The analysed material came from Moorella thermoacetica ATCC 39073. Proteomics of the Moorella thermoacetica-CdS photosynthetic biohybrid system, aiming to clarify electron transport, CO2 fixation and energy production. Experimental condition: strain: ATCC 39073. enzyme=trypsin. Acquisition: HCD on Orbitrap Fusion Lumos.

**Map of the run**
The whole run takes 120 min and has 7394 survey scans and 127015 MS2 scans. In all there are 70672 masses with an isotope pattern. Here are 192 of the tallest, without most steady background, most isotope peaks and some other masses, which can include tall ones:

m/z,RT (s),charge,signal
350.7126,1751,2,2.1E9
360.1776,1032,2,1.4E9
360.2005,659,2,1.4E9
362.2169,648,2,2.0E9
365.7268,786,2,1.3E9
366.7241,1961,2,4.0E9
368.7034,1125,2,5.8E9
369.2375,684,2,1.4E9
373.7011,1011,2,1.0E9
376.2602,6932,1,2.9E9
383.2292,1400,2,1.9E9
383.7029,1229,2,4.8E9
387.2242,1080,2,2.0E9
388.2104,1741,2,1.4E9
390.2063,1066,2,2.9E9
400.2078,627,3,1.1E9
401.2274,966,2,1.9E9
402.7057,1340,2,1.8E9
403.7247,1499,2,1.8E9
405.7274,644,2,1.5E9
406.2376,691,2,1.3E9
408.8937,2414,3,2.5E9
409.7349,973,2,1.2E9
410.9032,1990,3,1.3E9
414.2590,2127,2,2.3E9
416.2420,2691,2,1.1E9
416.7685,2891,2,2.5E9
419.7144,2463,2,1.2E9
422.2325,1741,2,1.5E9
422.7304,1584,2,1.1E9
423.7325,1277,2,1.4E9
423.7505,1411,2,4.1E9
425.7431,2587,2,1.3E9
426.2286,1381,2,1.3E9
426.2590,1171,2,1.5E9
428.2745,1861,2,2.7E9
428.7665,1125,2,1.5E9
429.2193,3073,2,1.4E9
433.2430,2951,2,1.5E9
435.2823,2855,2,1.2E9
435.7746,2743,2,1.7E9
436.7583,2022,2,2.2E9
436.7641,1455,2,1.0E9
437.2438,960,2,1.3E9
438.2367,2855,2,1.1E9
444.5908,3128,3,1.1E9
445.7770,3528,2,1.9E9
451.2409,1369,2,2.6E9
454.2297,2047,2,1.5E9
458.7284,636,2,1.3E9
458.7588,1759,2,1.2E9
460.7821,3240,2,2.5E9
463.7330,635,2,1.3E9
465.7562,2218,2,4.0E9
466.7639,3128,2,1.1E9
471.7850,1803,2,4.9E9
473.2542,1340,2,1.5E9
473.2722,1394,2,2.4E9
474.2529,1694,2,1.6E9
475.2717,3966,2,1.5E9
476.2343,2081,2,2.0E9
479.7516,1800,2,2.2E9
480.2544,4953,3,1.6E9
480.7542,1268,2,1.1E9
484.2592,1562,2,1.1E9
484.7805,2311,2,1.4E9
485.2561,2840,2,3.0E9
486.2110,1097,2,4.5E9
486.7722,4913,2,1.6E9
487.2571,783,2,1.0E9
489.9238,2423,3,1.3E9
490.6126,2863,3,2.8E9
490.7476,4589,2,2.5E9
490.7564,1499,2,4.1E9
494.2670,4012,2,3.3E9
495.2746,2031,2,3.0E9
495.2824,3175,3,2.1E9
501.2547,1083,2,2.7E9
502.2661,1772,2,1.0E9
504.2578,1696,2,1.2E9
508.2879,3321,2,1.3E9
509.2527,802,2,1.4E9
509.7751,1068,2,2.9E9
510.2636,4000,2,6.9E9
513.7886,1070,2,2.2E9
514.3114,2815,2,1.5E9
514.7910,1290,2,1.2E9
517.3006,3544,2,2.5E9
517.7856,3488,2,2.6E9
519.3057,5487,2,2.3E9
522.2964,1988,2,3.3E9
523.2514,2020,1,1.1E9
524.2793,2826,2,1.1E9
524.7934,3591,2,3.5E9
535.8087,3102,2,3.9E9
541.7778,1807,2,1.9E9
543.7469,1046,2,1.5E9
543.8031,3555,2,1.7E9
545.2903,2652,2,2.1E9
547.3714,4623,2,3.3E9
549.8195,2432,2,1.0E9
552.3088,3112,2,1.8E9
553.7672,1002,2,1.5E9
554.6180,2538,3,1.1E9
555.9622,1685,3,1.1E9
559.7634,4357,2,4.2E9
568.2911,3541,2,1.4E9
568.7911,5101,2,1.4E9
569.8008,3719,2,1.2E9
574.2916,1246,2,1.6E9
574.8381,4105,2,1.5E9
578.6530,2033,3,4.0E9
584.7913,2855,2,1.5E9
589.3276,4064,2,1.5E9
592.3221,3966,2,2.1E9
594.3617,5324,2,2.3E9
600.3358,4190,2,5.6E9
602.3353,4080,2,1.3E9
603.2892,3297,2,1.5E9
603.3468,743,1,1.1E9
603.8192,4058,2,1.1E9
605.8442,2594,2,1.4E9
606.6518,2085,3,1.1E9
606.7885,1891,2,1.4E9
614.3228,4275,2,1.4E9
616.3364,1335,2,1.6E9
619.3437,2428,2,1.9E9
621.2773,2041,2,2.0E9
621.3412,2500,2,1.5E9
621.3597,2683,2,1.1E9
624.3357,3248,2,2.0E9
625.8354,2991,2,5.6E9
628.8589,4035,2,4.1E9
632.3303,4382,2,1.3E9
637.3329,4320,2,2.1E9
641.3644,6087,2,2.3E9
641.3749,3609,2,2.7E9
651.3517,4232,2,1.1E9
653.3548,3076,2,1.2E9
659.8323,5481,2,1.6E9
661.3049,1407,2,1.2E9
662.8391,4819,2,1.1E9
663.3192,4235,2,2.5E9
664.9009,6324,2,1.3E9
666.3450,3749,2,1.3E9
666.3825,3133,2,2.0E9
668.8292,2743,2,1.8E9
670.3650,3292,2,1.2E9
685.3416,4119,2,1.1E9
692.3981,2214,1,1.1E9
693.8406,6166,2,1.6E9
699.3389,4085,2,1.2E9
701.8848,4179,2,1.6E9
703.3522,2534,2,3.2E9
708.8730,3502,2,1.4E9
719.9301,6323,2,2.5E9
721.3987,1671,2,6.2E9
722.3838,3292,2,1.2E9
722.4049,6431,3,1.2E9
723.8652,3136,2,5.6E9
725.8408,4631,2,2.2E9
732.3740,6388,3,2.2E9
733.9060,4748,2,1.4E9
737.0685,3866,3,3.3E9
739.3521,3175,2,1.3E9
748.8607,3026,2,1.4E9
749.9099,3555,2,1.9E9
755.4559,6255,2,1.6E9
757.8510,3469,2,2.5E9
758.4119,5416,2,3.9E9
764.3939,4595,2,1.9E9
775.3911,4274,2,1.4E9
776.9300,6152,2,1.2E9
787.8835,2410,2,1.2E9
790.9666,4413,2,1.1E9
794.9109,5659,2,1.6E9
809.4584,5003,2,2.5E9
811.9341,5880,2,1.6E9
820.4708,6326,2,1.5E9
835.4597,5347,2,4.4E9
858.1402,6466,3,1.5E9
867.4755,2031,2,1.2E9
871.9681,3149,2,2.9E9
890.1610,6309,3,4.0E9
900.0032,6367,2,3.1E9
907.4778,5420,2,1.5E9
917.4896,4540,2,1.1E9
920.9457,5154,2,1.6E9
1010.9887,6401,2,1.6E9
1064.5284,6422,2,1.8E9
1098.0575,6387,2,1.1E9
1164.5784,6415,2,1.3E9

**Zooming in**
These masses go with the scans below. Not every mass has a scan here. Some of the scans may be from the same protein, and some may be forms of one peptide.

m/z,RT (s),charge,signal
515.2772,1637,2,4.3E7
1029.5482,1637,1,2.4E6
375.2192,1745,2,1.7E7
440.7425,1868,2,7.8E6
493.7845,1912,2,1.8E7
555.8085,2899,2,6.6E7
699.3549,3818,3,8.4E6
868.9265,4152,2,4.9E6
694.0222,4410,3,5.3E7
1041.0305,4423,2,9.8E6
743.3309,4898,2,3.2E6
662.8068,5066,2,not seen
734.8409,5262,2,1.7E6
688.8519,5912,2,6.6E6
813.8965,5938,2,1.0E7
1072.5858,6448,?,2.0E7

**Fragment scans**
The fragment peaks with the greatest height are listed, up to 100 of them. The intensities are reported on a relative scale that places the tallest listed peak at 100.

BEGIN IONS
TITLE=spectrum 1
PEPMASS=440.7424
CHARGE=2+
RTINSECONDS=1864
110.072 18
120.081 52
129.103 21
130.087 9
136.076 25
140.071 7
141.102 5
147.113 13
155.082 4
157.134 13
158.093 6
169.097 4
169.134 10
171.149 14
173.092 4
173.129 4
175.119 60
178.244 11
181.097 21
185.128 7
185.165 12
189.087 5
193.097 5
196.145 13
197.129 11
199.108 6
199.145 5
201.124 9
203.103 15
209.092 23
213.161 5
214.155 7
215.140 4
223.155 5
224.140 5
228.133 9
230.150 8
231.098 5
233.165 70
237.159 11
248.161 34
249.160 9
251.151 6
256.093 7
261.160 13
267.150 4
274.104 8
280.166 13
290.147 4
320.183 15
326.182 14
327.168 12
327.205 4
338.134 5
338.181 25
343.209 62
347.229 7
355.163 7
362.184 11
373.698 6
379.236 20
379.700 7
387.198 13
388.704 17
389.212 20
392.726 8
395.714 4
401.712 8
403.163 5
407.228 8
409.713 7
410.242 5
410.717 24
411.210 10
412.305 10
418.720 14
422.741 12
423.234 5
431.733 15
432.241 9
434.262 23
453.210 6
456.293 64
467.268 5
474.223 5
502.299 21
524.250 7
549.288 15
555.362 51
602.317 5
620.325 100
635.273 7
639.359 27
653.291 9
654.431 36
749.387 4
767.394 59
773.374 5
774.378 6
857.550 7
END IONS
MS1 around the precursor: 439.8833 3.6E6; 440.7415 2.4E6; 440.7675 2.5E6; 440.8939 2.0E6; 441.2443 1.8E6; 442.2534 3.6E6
Possible sequences:
1. LFADSVTK [confident, 99%]
Fragment matches:
147.113	y1
248.161	y2
347.229	y3
434.262	y4
549.288	y5
620.325	y6
767.394	y7
261.160	b2
129.103	y1-H2O
130.087	y1-NH3
230.150	y2-H2O
602.317	y6-H2O
749.387	y7-H2O
233.165	a2
431.733	p-H2O++
256.093	internal ADS-H2O
274.104	internal ADS
120.081	immonium F
Looks chimeric with: EPVVLPAR/2 at m/z 440.77, with y1 175.119, y3 343.209, y4 456.293, y5 555.362, y6 654.431

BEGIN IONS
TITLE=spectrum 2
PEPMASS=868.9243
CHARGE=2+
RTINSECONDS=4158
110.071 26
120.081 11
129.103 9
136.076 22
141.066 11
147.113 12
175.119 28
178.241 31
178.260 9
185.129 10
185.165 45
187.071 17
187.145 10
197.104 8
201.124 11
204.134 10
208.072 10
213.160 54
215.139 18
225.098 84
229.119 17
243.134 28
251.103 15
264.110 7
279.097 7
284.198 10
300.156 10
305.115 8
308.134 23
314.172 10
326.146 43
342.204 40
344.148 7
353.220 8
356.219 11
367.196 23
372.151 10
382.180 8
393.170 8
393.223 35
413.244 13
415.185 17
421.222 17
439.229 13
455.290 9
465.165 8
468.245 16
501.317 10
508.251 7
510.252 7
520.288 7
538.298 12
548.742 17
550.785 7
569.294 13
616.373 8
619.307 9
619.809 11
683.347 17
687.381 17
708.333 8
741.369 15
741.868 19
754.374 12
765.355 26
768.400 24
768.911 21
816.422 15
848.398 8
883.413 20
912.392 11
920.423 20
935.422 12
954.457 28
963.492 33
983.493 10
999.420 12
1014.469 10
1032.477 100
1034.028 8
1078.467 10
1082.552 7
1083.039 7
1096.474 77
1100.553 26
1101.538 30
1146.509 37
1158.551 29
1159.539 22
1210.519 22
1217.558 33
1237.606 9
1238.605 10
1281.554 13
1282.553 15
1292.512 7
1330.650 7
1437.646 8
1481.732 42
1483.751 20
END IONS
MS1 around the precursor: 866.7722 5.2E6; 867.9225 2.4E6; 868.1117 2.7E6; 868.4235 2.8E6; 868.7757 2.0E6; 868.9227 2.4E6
Possible sequences: unassigned
Some peaks fit a peptide that may have been co-isolated: ADIDYGFAEANTTYGK/2 at m/z 868.39, with y1 147.113, b2 187.071, y2 204.134, b3 300.156, y3 367.196, b4 415.185, y4 468.245, y5 569.294, y7 754.374, y8 883.413, y9 954.457

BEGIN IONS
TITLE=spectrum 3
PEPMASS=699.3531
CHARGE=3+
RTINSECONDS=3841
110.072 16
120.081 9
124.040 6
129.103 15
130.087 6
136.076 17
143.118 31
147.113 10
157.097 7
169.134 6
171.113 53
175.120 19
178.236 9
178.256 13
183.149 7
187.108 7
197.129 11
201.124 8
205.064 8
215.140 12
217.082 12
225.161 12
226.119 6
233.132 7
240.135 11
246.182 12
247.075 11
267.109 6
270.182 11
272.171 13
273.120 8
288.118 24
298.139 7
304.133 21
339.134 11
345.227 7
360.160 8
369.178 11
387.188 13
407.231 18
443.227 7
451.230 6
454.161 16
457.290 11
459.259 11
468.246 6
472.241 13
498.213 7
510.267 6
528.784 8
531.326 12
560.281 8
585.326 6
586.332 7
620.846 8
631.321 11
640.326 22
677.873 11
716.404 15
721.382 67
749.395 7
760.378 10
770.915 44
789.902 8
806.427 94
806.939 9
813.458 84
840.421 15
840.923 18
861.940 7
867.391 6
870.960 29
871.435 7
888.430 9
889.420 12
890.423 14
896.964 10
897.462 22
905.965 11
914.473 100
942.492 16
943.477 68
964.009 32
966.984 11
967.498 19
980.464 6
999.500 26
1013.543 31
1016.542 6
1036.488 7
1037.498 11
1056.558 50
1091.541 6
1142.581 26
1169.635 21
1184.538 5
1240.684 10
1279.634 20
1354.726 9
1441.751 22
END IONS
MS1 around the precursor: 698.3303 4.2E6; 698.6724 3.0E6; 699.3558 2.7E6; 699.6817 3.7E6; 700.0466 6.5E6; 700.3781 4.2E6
Possible sequences:
1. VGM(+15.99)LTDALHEAEPGQSVGIR [confident, 99%]
Fragment matches:
175.120	y1
345.227	y3
531.326	y5
716.404	y7
813.458	y8
407.231	y8++
942.492	y9
1013.543	y10
1142.581	y11
1279.634	y12
640.326	y12++
789.902	y15++
840.421	y16++
896.964	y17++
157.097	b2
304.133	b3
631.321	y12-H2O++
240.135	b3-CH4SO
129.103	a2
273.120	internal GQS
288.118	internal TDA
298.139	internal AEP
451.230	internal ALHE
110.072	immonium H
840.923	y16++ iso1
Looks chimeric with: VAVSEAVSNAIIHGYEGKPR/3 at m/z 699.71, with b2 171.113, b3 270.182, y2 272.171, y4 457.290, y5 586.332, y6 749.395, y8 943.477, y9 1056.558, y11 1240.684, y12 1354.726, y13 1441.751

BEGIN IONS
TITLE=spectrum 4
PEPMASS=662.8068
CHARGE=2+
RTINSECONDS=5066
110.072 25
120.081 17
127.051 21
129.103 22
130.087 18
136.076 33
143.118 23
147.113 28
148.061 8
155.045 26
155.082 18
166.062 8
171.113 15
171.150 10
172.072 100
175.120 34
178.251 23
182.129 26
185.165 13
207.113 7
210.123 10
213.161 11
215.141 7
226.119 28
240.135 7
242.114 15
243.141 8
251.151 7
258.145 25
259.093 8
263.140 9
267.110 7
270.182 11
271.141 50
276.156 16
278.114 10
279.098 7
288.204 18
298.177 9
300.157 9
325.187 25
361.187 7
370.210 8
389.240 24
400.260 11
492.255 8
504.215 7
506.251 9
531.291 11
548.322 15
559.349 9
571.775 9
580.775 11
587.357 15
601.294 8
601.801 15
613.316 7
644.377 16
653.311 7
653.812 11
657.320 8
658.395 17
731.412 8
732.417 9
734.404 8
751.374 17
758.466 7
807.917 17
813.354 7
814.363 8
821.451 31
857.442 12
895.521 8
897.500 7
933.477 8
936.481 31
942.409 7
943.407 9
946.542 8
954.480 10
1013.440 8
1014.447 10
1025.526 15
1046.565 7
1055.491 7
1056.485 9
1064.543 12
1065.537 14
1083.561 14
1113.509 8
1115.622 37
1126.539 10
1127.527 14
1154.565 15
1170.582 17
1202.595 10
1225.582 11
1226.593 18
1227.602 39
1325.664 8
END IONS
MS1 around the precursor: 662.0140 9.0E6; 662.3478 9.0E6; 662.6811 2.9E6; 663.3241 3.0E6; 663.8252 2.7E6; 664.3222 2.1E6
Possible sequences: not identified

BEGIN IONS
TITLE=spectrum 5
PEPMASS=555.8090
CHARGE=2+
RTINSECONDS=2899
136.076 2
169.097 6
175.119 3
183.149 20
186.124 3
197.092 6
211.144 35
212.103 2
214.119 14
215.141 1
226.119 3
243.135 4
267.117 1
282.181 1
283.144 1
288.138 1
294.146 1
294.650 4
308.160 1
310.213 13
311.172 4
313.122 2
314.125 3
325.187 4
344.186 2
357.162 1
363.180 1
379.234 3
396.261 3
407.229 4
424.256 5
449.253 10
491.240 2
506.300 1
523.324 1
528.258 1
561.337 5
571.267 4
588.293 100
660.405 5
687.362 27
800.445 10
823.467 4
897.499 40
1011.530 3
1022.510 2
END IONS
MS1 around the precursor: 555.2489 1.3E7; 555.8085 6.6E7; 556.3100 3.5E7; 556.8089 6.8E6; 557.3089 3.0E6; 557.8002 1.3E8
Possible sequences:
1. VNPLVPQMGR [confident, 99%]
Fragment matches:
175.119	y1
363.180	y3
491.240	y4
588.293	y5
294.650	y5++
687.362	y6
344.186	y6++
800.445	y7
897.499	y8
449.253	y8++
214.119	b2
311.172	b3
424.256	b4
523.324	b5
571.267	y5-NH3
197.092	b2-NH3
294.146	b3-NH3
407.229	b4-NH3
506.300	b5-NH3
186.124	a2
396.261	a4
183.149	internal PL-CO
211.144	internal PL
212.103	internal NP
226.119	internal PQ
310.213	internal PLV
325.187	internal NPL
357.162	internal PQM

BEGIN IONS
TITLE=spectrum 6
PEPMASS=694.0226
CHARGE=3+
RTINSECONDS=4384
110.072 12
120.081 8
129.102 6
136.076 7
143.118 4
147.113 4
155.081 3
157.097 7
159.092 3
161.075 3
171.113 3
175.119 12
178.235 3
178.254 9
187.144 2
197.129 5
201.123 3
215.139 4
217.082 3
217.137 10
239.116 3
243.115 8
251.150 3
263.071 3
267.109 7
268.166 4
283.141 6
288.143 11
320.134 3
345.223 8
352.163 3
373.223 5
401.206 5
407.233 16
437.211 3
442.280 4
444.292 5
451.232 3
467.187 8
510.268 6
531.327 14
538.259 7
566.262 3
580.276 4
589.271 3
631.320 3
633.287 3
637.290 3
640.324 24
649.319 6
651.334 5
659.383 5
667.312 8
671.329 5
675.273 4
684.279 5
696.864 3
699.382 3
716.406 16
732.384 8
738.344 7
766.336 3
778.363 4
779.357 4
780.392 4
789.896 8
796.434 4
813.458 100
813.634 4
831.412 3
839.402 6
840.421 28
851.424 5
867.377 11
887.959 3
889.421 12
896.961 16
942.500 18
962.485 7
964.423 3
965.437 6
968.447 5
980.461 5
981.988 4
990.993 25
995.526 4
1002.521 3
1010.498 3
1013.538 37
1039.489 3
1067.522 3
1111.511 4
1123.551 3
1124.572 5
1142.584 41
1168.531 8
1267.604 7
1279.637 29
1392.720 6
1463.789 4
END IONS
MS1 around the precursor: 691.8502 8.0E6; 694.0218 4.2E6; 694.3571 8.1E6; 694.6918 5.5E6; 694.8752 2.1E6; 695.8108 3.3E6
Compared with scan 3, the neutral mass is about 15.99 Da lighter. Shared peaks include scan 3's y9, y10, y11, y12, y12++, y15++, y16++ and y17++.
Possible sequences:
1. VGMLTDALHEAEPGQSVGIR [confident, 99%]
Fragment matches:
175.119	y1
345.223	y3
444.292	y4
531.327	y5
659.383	y6
716.406	y7
813.458	y8
407.233	y8++
942.500	y9
1013.538	y10
1142.584	y11
1279.637	y12
640.324	y12++
1392.720	y13
696.864	y13++
732.384	y14++
789.896	y15++
840.421	y16++
896.961	y17++
962.485	y18++
990.993	y19++
157.097	b2
1067.522	b10
1267.604	b12
699.382	y7-NH3
796.434	y8-NH3
995.526	y10-H2O
1124.572	y11-H2O
631.320	y12-H2O++
831.412	y16-H2O++
887.959	y17-H2O++
981.988	y19-H2O++
129.102	a2
143.118	internal GI-CO
155.081	internal PG
171.113	internal GI
187.144	internal LT-CO
197.129	internal LT-H2O
215.139	internal LT
217.082	internal TD
239.116	internal HE-CO
251.150	internal LH
267.109	internal HE
283.141	internal PGQ
401.206	internal LTDA
437.211	internal DALH
451.232	internal ALHE
467.187	internal HEAE
110.072	immonium H

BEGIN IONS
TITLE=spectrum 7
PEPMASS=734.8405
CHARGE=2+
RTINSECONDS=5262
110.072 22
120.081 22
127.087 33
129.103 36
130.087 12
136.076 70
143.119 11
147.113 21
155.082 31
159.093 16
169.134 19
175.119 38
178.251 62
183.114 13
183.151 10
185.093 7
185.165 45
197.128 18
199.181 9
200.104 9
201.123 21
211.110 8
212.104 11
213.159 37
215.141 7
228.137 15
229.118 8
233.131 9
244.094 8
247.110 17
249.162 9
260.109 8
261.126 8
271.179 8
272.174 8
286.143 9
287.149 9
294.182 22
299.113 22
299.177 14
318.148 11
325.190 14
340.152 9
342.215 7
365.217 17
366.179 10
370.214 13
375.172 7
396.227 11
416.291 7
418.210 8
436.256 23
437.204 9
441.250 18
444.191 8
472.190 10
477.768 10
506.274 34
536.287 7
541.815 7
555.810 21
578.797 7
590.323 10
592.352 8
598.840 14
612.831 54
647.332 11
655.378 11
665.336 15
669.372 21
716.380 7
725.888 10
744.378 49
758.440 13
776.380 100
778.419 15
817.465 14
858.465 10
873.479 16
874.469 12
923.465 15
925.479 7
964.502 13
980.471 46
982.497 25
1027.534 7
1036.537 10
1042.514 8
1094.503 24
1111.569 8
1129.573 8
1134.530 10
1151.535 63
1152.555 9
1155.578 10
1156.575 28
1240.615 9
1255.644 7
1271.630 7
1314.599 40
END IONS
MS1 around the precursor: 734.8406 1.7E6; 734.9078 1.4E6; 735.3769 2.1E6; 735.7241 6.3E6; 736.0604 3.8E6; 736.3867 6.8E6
Possible sequences:
1. GPYGNGFPLEMMR [confident, 99%]
Fragment matches:
175.119	y1
437.204	y3
776.380	y6
980.471	y8
1151.535	y10
1314.599	y11
155.082	b2
318.148	b3
127.087	a2
120.081	immonium F
136.076	immonium Y

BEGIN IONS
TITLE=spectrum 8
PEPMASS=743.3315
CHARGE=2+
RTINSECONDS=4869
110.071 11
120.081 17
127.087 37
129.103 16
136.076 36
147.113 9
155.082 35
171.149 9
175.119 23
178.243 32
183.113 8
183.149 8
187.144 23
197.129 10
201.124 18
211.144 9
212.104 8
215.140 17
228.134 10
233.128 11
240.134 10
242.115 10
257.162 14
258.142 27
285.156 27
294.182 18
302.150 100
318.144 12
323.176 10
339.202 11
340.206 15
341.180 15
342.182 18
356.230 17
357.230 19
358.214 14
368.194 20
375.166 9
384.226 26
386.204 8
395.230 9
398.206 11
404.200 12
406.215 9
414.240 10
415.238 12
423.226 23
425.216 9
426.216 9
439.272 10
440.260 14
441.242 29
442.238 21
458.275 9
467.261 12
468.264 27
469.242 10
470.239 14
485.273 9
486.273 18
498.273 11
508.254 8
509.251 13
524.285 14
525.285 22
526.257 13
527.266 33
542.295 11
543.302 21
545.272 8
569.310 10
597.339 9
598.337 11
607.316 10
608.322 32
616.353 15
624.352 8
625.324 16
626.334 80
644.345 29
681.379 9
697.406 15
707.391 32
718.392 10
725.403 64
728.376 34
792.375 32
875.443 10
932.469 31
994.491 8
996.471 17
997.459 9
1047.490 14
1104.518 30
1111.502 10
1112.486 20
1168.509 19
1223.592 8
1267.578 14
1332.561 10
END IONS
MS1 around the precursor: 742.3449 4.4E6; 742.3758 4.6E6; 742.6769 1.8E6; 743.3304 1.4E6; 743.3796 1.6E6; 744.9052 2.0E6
Possible sequences:
1. GPYGN(+0.98)GFPLEM(+15.99)MR [doubtful, 35%]
2. GPYGN(+0.98)GFPLEMM(+15.99)R [doubtful, 25%]
3. another sequence or form [tentative, 40%]
Fragment matches under the best match:
175.119	y1
792.375	y6
996.471	y8
1111.502	y9
1168.509	y10
155.082	b2
318.144	b3
375.166	b4
728.376	y6-CH4SO
875.443	y7-CH4SO
932.469	y8-CH4SO
1047.490	y9-CH4SO
1104.518	y10-CH4SO
1267.578	y11-CH4SO
127.087	a2
120.081	immonium F
136.076	immonium Y

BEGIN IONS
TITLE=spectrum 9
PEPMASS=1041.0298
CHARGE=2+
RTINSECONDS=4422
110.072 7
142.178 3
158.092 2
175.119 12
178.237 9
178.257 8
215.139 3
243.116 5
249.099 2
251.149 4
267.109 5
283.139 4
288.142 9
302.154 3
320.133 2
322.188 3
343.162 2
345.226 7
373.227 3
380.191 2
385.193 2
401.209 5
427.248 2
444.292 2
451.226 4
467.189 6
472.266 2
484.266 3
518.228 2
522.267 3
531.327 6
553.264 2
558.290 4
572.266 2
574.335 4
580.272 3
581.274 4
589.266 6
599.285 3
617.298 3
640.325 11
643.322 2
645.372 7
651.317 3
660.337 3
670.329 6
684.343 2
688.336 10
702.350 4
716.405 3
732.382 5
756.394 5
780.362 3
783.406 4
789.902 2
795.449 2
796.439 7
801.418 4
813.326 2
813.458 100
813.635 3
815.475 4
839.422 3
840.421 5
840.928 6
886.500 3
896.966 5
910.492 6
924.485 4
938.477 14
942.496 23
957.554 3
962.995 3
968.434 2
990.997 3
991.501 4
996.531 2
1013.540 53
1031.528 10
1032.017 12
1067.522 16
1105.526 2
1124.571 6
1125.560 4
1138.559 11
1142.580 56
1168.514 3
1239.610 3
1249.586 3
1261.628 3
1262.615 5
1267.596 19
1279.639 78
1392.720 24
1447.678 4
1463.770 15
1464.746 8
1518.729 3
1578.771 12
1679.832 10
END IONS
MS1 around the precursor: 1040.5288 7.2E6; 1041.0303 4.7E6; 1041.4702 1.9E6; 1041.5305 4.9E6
Possible sequences:
1. VGMLTDALHEAEPGQSVGIR via the M+1 peak [confident, 99%]
Fragment matches:
175.119	y1
345.226	y3
444.292	y4
531.327	y5
716.405	y7
813.458	y8
942.496	y9
1013.540	y10
1142.580	y11
1279.639	y12
640.325	y12++
1392.720	y13
1463.770	y14
732.382	y14++
1578.771	y15
789.902	y15++
1679.832	y16
840.421	y16++
896.966	y17++
990.997	y19++
288.142	b3
617.298	b6
688.336	b7
801.418	b8
938.477	b9
1067.522	b10
1138.559	b11
1267.596	b12
158.092	y1-NH3
795.449	y8-H2O
796.439	y8-NH3
924.485	y9-H2O
1124.571	y11-H2O
1125.560	y11-NH3
1261.628	y12-H2O
1262.615	y12-NH3
484.266	b5-H2O
599.285	b6-H2O
670.329	b7-H2O
783.406	b8-H2O
1249.586	b12-H2O
660.337	a7
1239.610	a12
1031.528	p-H2O++
1032.017	p-NH3++
215.139	internal LT
249.099	internal HE-H2O
251.149	internal LH
267.109	internal HE
283.139	internal PGQ
302.154	internal GML
322.188	internal ALH
380.191	internal LHE
467.189	internal HEAE
110.072	immonium H
840.928	y16++ iso1
991.501	y19++ iso1

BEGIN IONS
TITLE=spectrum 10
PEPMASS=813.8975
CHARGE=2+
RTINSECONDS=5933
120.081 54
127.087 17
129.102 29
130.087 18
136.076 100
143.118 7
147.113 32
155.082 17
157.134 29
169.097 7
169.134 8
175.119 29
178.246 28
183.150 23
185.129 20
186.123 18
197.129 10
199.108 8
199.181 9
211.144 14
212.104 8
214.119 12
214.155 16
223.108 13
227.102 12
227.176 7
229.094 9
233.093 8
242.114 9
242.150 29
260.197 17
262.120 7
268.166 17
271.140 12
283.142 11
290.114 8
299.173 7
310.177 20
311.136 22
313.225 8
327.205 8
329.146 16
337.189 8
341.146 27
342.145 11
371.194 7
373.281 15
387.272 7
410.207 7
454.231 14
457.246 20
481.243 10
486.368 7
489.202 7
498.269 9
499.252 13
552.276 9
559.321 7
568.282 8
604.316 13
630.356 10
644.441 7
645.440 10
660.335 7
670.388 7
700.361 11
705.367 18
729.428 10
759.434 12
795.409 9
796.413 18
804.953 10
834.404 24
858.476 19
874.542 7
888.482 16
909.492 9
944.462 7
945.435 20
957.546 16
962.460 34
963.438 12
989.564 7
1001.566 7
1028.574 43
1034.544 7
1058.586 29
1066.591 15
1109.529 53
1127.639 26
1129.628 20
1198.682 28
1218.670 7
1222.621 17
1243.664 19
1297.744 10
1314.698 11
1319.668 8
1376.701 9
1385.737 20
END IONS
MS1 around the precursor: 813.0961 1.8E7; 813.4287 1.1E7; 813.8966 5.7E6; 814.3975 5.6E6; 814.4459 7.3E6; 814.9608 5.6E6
Possible sequences:
1. YSGPLFQETFFYK [confident, 99%]
Fragment matches:
147.113	y1
310.177	y2
457.246	y3
604.316	y4
705.367	y5
834.404	y6
962.460	y7
1109.529	y8
1222.621	y9
1319.668	y10
660.335	y10++
1376.701	y11
129.102	y1-H2O
130.087	y1-NH3
944.462	y7-H2O
945.435	y7-NH3
233.093	b2-H2O
290.114	b3-H2O
223.108	a2
242.114	internal SGP
268.166	internal GPL
120.081	immonium F
136.076	immonium Y
Looks chimeric with: EAQVAVAVEVAGDVIR/2 at m/z 813.45, with y1 175.119, b3 329.146, y3 387.272, b5 499.252, y5 559.321, y6 630.356, y7 729.428, y10 1028.574, y11 1127.639, y12 1198.682, y13 1297.744

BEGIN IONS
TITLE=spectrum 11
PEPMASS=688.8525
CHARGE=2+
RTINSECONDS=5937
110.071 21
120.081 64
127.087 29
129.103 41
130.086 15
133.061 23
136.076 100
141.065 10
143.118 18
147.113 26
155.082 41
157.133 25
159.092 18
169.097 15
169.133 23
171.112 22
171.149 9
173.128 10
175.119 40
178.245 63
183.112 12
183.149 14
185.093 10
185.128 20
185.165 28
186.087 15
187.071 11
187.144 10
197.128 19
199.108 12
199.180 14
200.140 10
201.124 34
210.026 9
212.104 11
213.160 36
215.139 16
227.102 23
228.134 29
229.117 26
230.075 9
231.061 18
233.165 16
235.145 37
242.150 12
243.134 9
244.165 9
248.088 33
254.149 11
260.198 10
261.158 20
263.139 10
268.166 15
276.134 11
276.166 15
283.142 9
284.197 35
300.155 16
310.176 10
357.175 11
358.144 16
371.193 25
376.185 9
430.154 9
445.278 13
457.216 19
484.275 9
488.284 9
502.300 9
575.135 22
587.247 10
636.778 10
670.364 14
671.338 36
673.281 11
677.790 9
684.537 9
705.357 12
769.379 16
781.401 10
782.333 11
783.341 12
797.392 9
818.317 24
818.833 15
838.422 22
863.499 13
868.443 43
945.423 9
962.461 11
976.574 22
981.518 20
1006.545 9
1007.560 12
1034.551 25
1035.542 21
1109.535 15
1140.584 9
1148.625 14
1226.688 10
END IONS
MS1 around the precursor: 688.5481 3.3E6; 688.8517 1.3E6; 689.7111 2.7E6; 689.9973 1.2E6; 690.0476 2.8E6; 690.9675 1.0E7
Against scan 10, the neutral mass is about 250.09 Da lighter. The peaks in common include that scan's y1, y2, y5, y7 and y8.
Possible sequences:
1. GPLFQETFFYK [leaning, 70%]
2. VLAQPEMVFIDN via the M+1 peak [doubtful, 5%]
3. another sequence or form [doubtful, 25%]
Fragment matches under the best match:
147.113	y1
310.176	y2
705.357	y5
962.461	y7
1109.535	y8
155.082	b2
268.166	b3
129.103	y1-H2O
130.086	y1-NH3
127.087	a2
120.081	immonium F
136.076	immonium Y

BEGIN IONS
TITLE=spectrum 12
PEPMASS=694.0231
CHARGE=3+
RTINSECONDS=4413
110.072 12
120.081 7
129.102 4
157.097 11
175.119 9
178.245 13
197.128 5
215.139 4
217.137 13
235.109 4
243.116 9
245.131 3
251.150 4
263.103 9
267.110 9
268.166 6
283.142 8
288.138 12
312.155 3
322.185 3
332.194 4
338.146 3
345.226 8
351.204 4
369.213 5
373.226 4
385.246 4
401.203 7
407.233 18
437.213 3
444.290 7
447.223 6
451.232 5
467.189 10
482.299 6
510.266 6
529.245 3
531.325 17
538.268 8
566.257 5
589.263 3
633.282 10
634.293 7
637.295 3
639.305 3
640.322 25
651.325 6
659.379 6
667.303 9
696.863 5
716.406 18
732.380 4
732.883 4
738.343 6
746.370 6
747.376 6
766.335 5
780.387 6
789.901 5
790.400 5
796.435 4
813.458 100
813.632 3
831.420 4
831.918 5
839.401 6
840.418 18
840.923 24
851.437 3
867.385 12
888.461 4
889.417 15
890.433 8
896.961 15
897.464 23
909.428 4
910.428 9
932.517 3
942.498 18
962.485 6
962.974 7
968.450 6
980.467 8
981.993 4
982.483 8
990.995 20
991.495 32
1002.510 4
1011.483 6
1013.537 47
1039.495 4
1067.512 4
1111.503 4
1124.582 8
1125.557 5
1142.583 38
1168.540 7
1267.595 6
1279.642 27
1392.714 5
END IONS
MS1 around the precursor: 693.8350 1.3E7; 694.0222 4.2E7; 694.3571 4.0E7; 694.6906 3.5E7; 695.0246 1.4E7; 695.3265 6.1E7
The same precursor as scan 6 and at about the same time. Recurring here: that scan's y13, y13++, y14++, y15++, y16++, y17++, y18++ and y19++.
Possible sequences:
1. VGMLTDALHEAEPGQSVGIR [confident, 99%]
Fragment matches:
175.119	y1
345.226	y3
444.290	y4
531.325	y5
659.379	y6
716.406	y7
813.458	y8
407.233	y8++
942.498	y9
1013.537	y10
1142.583	y11
1279.642	y12
640.322	y12++
1392.714	y13
696.863	y13++
732.380	y14++
789.901	y15++
840.418	y16++
896.961	y17++
962.485	y18++
990.995	y19++
157.097	b2
288.138	b3
1067.512	b10
1267.595	b12
634.293	b12++
796.435	y8-NH3
1124.582	y11-H2O
1125.557	y11-NH3
831.420	y16-H2O++
831.918	y16-NH3++
888.461	y17-NH3++
981.993	y19-H2O++
982.483	y19-NH3++
129.102	a2
197.128	internal LT-H2O
215.139	internal LT
217.137	internal ML-CO
245.131	internal ML
251.150	internal LH
267.110	internal HE
283.142	internal PGQ
322.185	internal ALH
338.146	internal HEA
401.203	internal LTDA
437.213	internal DALH
451.232	internal ALHE
467.189	internal HEAE
110.072	immonium H
732.883	y14++ iso1
790.400	y15++ iso1
840.923	y16++ iso1
897.464	y17++ iso1
991.495	y19++ iso1
Looks chimeric with: FDLTYIGEDGQK/2 at m/z 693.33, with b2 263.103, y3 332.194, y4 447.223, y6 633.282, y7 746.370, y8 909.428

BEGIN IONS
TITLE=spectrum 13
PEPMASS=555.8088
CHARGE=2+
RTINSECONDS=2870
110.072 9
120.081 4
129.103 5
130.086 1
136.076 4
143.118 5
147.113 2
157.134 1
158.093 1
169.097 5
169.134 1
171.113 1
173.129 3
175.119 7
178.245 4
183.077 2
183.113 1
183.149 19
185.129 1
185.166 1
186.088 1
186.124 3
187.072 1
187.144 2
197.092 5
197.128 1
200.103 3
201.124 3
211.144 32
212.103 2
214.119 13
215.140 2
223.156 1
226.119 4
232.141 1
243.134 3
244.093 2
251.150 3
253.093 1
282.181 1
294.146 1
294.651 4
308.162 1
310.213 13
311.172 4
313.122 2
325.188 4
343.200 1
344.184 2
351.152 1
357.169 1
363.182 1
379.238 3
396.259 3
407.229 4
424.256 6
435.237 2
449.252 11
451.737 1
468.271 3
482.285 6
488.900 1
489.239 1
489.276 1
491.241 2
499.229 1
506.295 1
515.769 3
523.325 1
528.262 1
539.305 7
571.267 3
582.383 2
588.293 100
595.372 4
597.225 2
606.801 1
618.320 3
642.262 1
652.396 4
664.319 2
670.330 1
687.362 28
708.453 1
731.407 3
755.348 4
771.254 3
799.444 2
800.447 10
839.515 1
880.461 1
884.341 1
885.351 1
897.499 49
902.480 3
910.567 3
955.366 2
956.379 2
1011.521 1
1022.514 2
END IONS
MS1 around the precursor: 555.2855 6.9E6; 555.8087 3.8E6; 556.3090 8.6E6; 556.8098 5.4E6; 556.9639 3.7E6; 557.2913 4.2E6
The same precursor as scan 5 and at about the same time. Shared peaks include that scan's y4, y5, y5++, y6, y6++, y7, y8 and y8++.
Possible sequences:
1. VNPLVPQMGR [confident, 99%]
Fragment matches:
175.119	y1
232.141	y2
363.182	y3
491.241	y4
588.293	y5
294.651	y5++
687.362	y6
344.184	y6++
800.447	y7
897.499	y8
449.252	y8++
214.119	b2
311.172	b3
424.256	b4
523.325	b5
158.093	y1-NH3
571.267	y5-NH3
670.330	y6-NH3
197.092	b2-NH3
294.146	b3-NH3
407.229	b4-NH3
506.295	b5-NH3
731.407	b7-NH3
186.124	a2
396.259	a4
169.134	internal VP-CO
183.149	internal PL-CO
197.128	internal VP
211.144	internal PL
212.103	internal NP
226.119	internal PQ
310.213	internal PLV
325.188	internal NPL

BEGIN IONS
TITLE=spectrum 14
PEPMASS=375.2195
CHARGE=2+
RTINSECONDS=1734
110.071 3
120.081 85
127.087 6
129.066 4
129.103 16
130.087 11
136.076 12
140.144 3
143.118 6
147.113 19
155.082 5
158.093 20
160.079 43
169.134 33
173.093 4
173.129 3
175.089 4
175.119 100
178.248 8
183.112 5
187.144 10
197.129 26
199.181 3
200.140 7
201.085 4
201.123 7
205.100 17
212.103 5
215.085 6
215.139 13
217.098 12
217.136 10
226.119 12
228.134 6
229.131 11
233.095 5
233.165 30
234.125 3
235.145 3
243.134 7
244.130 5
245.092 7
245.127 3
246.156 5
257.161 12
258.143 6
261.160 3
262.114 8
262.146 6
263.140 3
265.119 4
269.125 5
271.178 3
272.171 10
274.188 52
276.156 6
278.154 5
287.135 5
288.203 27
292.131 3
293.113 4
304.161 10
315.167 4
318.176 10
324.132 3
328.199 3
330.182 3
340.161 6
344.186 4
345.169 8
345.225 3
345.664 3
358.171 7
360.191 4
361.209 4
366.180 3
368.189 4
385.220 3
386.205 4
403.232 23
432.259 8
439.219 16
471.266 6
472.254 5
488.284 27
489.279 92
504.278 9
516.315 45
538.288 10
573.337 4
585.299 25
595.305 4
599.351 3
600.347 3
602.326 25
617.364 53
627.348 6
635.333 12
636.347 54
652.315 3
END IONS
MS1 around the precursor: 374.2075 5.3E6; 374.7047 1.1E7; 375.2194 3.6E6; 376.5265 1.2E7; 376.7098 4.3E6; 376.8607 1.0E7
Possible sequences:
1. LFGSVAR [confident, 99%]
Fragment matches:
175.119	y1
246.156	y2
345.225	y3
432.259	y4
489.279	y5
636.347	y6
261.160	b2
504.278	b5
158.093	y1-NH3
229.131	y2-NH3
328.199	y3-NH3
471.266	y5-H2O
472.254	y5-NH3
233.165	a2
226.119	internal GSV-H2O
244.130	internal GSV
258.143	internal SVA
292.131	internal FGS
315.167	internal GSVA
120.081	immonium F

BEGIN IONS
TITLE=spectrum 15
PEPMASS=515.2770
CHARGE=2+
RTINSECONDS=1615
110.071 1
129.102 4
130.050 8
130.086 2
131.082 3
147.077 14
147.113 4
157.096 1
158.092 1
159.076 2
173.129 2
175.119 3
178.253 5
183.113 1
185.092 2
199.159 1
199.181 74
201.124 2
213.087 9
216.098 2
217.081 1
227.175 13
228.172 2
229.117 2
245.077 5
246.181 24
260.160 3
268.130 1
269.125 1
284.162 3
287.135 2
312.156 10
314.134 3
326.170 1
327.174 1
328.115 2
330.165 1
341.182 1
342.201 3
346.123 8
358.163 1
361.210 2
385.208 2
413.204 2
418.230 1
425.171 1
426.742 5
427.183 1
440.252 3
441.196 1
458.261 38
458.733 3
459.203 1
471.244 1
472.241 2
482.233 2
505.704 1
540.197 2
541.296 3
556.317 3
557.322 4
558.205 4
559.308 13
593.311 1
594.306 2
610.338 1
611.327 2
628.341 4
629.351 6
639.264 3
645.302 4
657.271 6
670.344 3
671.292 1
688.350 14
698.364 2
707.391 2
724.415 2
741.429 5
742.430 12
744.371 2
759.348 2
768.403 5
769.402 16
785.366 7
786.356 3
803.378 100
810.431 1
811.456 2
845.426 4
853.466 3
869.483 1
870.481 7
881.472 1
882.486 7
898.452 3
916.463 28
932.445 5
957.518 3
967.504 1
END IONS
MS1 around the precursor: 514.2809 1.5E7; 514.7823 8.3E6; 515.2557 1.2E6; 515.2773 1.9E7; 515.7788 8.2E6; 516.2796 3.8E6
Possible sequences:
1. IIDETPDVK [confident, 99%]
Fragment matches:
147.113	y1
246.181	y2
361.210	y3
458.261	y4
559.308	y5
688.350	y6
803.378	y7
916.463	y8
458.733	y8++
227.175	b2
342.201	b3
471.244	b4
129.102	y1-H2O
130.086	y1-NH3
228.172	y2-H2O
440.252	y4-H2O
541.296	y5-H2O
670.344	y6-H2O
785.366	y7-H2O
786.356	y7-NH3
898.452	y8-H2O
199.181	a2
185.092	internal PD-CO
201.124	internal ID-CO
213.087	internal PD
217.081	internal DE-CO
229.117	internal ID
245.077	internal DE
312.156	internal PDV
314.134	internal TPD
328.115	internal DET-H2O
346.123	internal DET
358.163	internal IDE
413.204	internal TPDV
Looks chimeric with: ASQLRPDLQ/2 at m/z 514.28, with y1 147.077, b2 159.076, y2 260.160, b3 287.135, y4 472.241, b5 556.317, y5 628.341, y6 741.429, b7 768.403, y7 869.483

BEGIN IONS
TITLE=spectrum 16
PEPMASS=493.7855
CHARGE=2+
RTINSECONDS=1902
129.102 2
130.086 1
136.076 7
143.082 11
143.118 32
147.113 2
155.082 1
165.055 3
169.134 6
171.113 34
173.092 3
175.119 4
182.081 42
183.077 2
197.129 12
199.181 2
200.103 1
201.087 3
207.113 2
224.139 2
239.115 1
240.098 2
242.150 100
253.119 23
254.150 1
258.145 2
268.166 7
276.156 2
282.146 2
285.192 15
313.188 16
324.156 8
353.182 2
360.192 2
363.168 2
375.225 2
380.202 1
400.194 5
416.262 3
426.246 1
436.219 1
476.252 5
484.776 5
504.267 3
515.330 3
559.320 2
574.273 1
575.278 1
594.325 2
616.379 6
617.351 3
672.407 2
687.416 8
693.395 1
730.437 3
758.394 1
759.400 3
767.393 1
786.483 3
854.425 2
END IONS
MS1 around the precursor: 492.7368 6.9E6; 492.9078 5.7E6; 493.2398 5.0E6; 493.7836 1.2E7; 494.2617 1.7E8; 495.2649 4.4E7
Possible sequences:
1. EAVATVLQR [fairly confident, 90%]
Fragment matches:
175.119	y1
416.262	y3
515.330	y4
616.379	y5
687.416	y6
786.483	y7
201.087	b2
183.077	b2-H2O
282.146	b3-H2O
353.182	b4-H2O
173.092	a2
484.776	p-H2O++

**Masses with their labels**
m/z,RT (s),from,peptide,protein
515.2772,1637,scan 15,IIDETPDVK,Oxidoreductase FAD/NAD(P)-binding protein (Q2RKA6)
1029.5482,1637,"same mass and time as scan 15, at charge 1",IIDETPDVK,Oxidoreductase FAD/NAD(P)-binding protein (Q2RKA6)
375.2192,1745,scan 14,LFGSVAR,"DNA polymerase, beta-like region (Q2RI65)"
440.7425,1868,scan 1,LFADSVTK,argR
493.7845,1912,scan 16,EAVATVLQR,argR
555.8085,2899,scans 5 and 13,VNPLVPQMGR,Oxidoreductase FAD/NAD(P)-binding protein (Q2RKA6)
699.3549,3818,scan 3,VGM(+15.99)LTDALHEAEPGQSVGIR,Oxidoreductase FAD/NAD(P)-binding protein (Q2RKA6)
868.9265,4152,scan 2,no label,-
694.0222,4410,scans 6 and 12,VGMLTDALHEAEPGQSVGIR,Oxidoreductase FAD/NAD(P)-binding protein (Q2RKA6)
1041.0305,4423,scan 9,VGMLTDALHEAEPGQSVGIR via the M+1 peak,Oxidoreductase FAD/NAD(P)-binding protein (Q2RKA6)
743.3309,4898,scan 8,GPYGN(+0.98)GFPLEM(+15.99)MR (only a guess),"Oxidoreductase FAD/NAD(P)-binding protein (Q2RKA6), if the peptide is right"
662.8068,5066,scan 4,no label,-
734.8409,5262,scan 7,GPYGNGFPLEMMR,Oxidoreductase FAD/NAD(P)-binding protein (Q2RKA6)
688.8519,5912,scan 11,GPLFQETFFYK (uncertain),"DNA polymerase, beta-like region (Q2RI65), if the peptide is right"
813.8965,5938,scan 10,YSGPLFQETFFYK,"DNA polymerase, beta-like region (Q2RI65)"
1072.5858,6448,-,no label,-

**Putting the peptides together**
- Scans 1 and 16: 2 peptides of Arginine repressor (argR, Q2RIC2). These scans cover residues 79-86 and 136-144 of its 151 residues.
- Scans 3, 5, 6, 7, 9, 12, 13 and 15: 4 peptides of Oxidoreductase FAD/NAD(P)-binding protein (Moth_0816, Q2RKA6). These scans cover residues 7-16, 20-28 and 77-109 of its 276 residues. Scan 8 may belong here too.
- Scans 10 and 14: 2 peptides of DNA polymerase, beta-like region (Moth_1565, Q2RI65). These scans cover residues 33-39 and 90-102 of its 111 residues. Scan 11 may belong here too.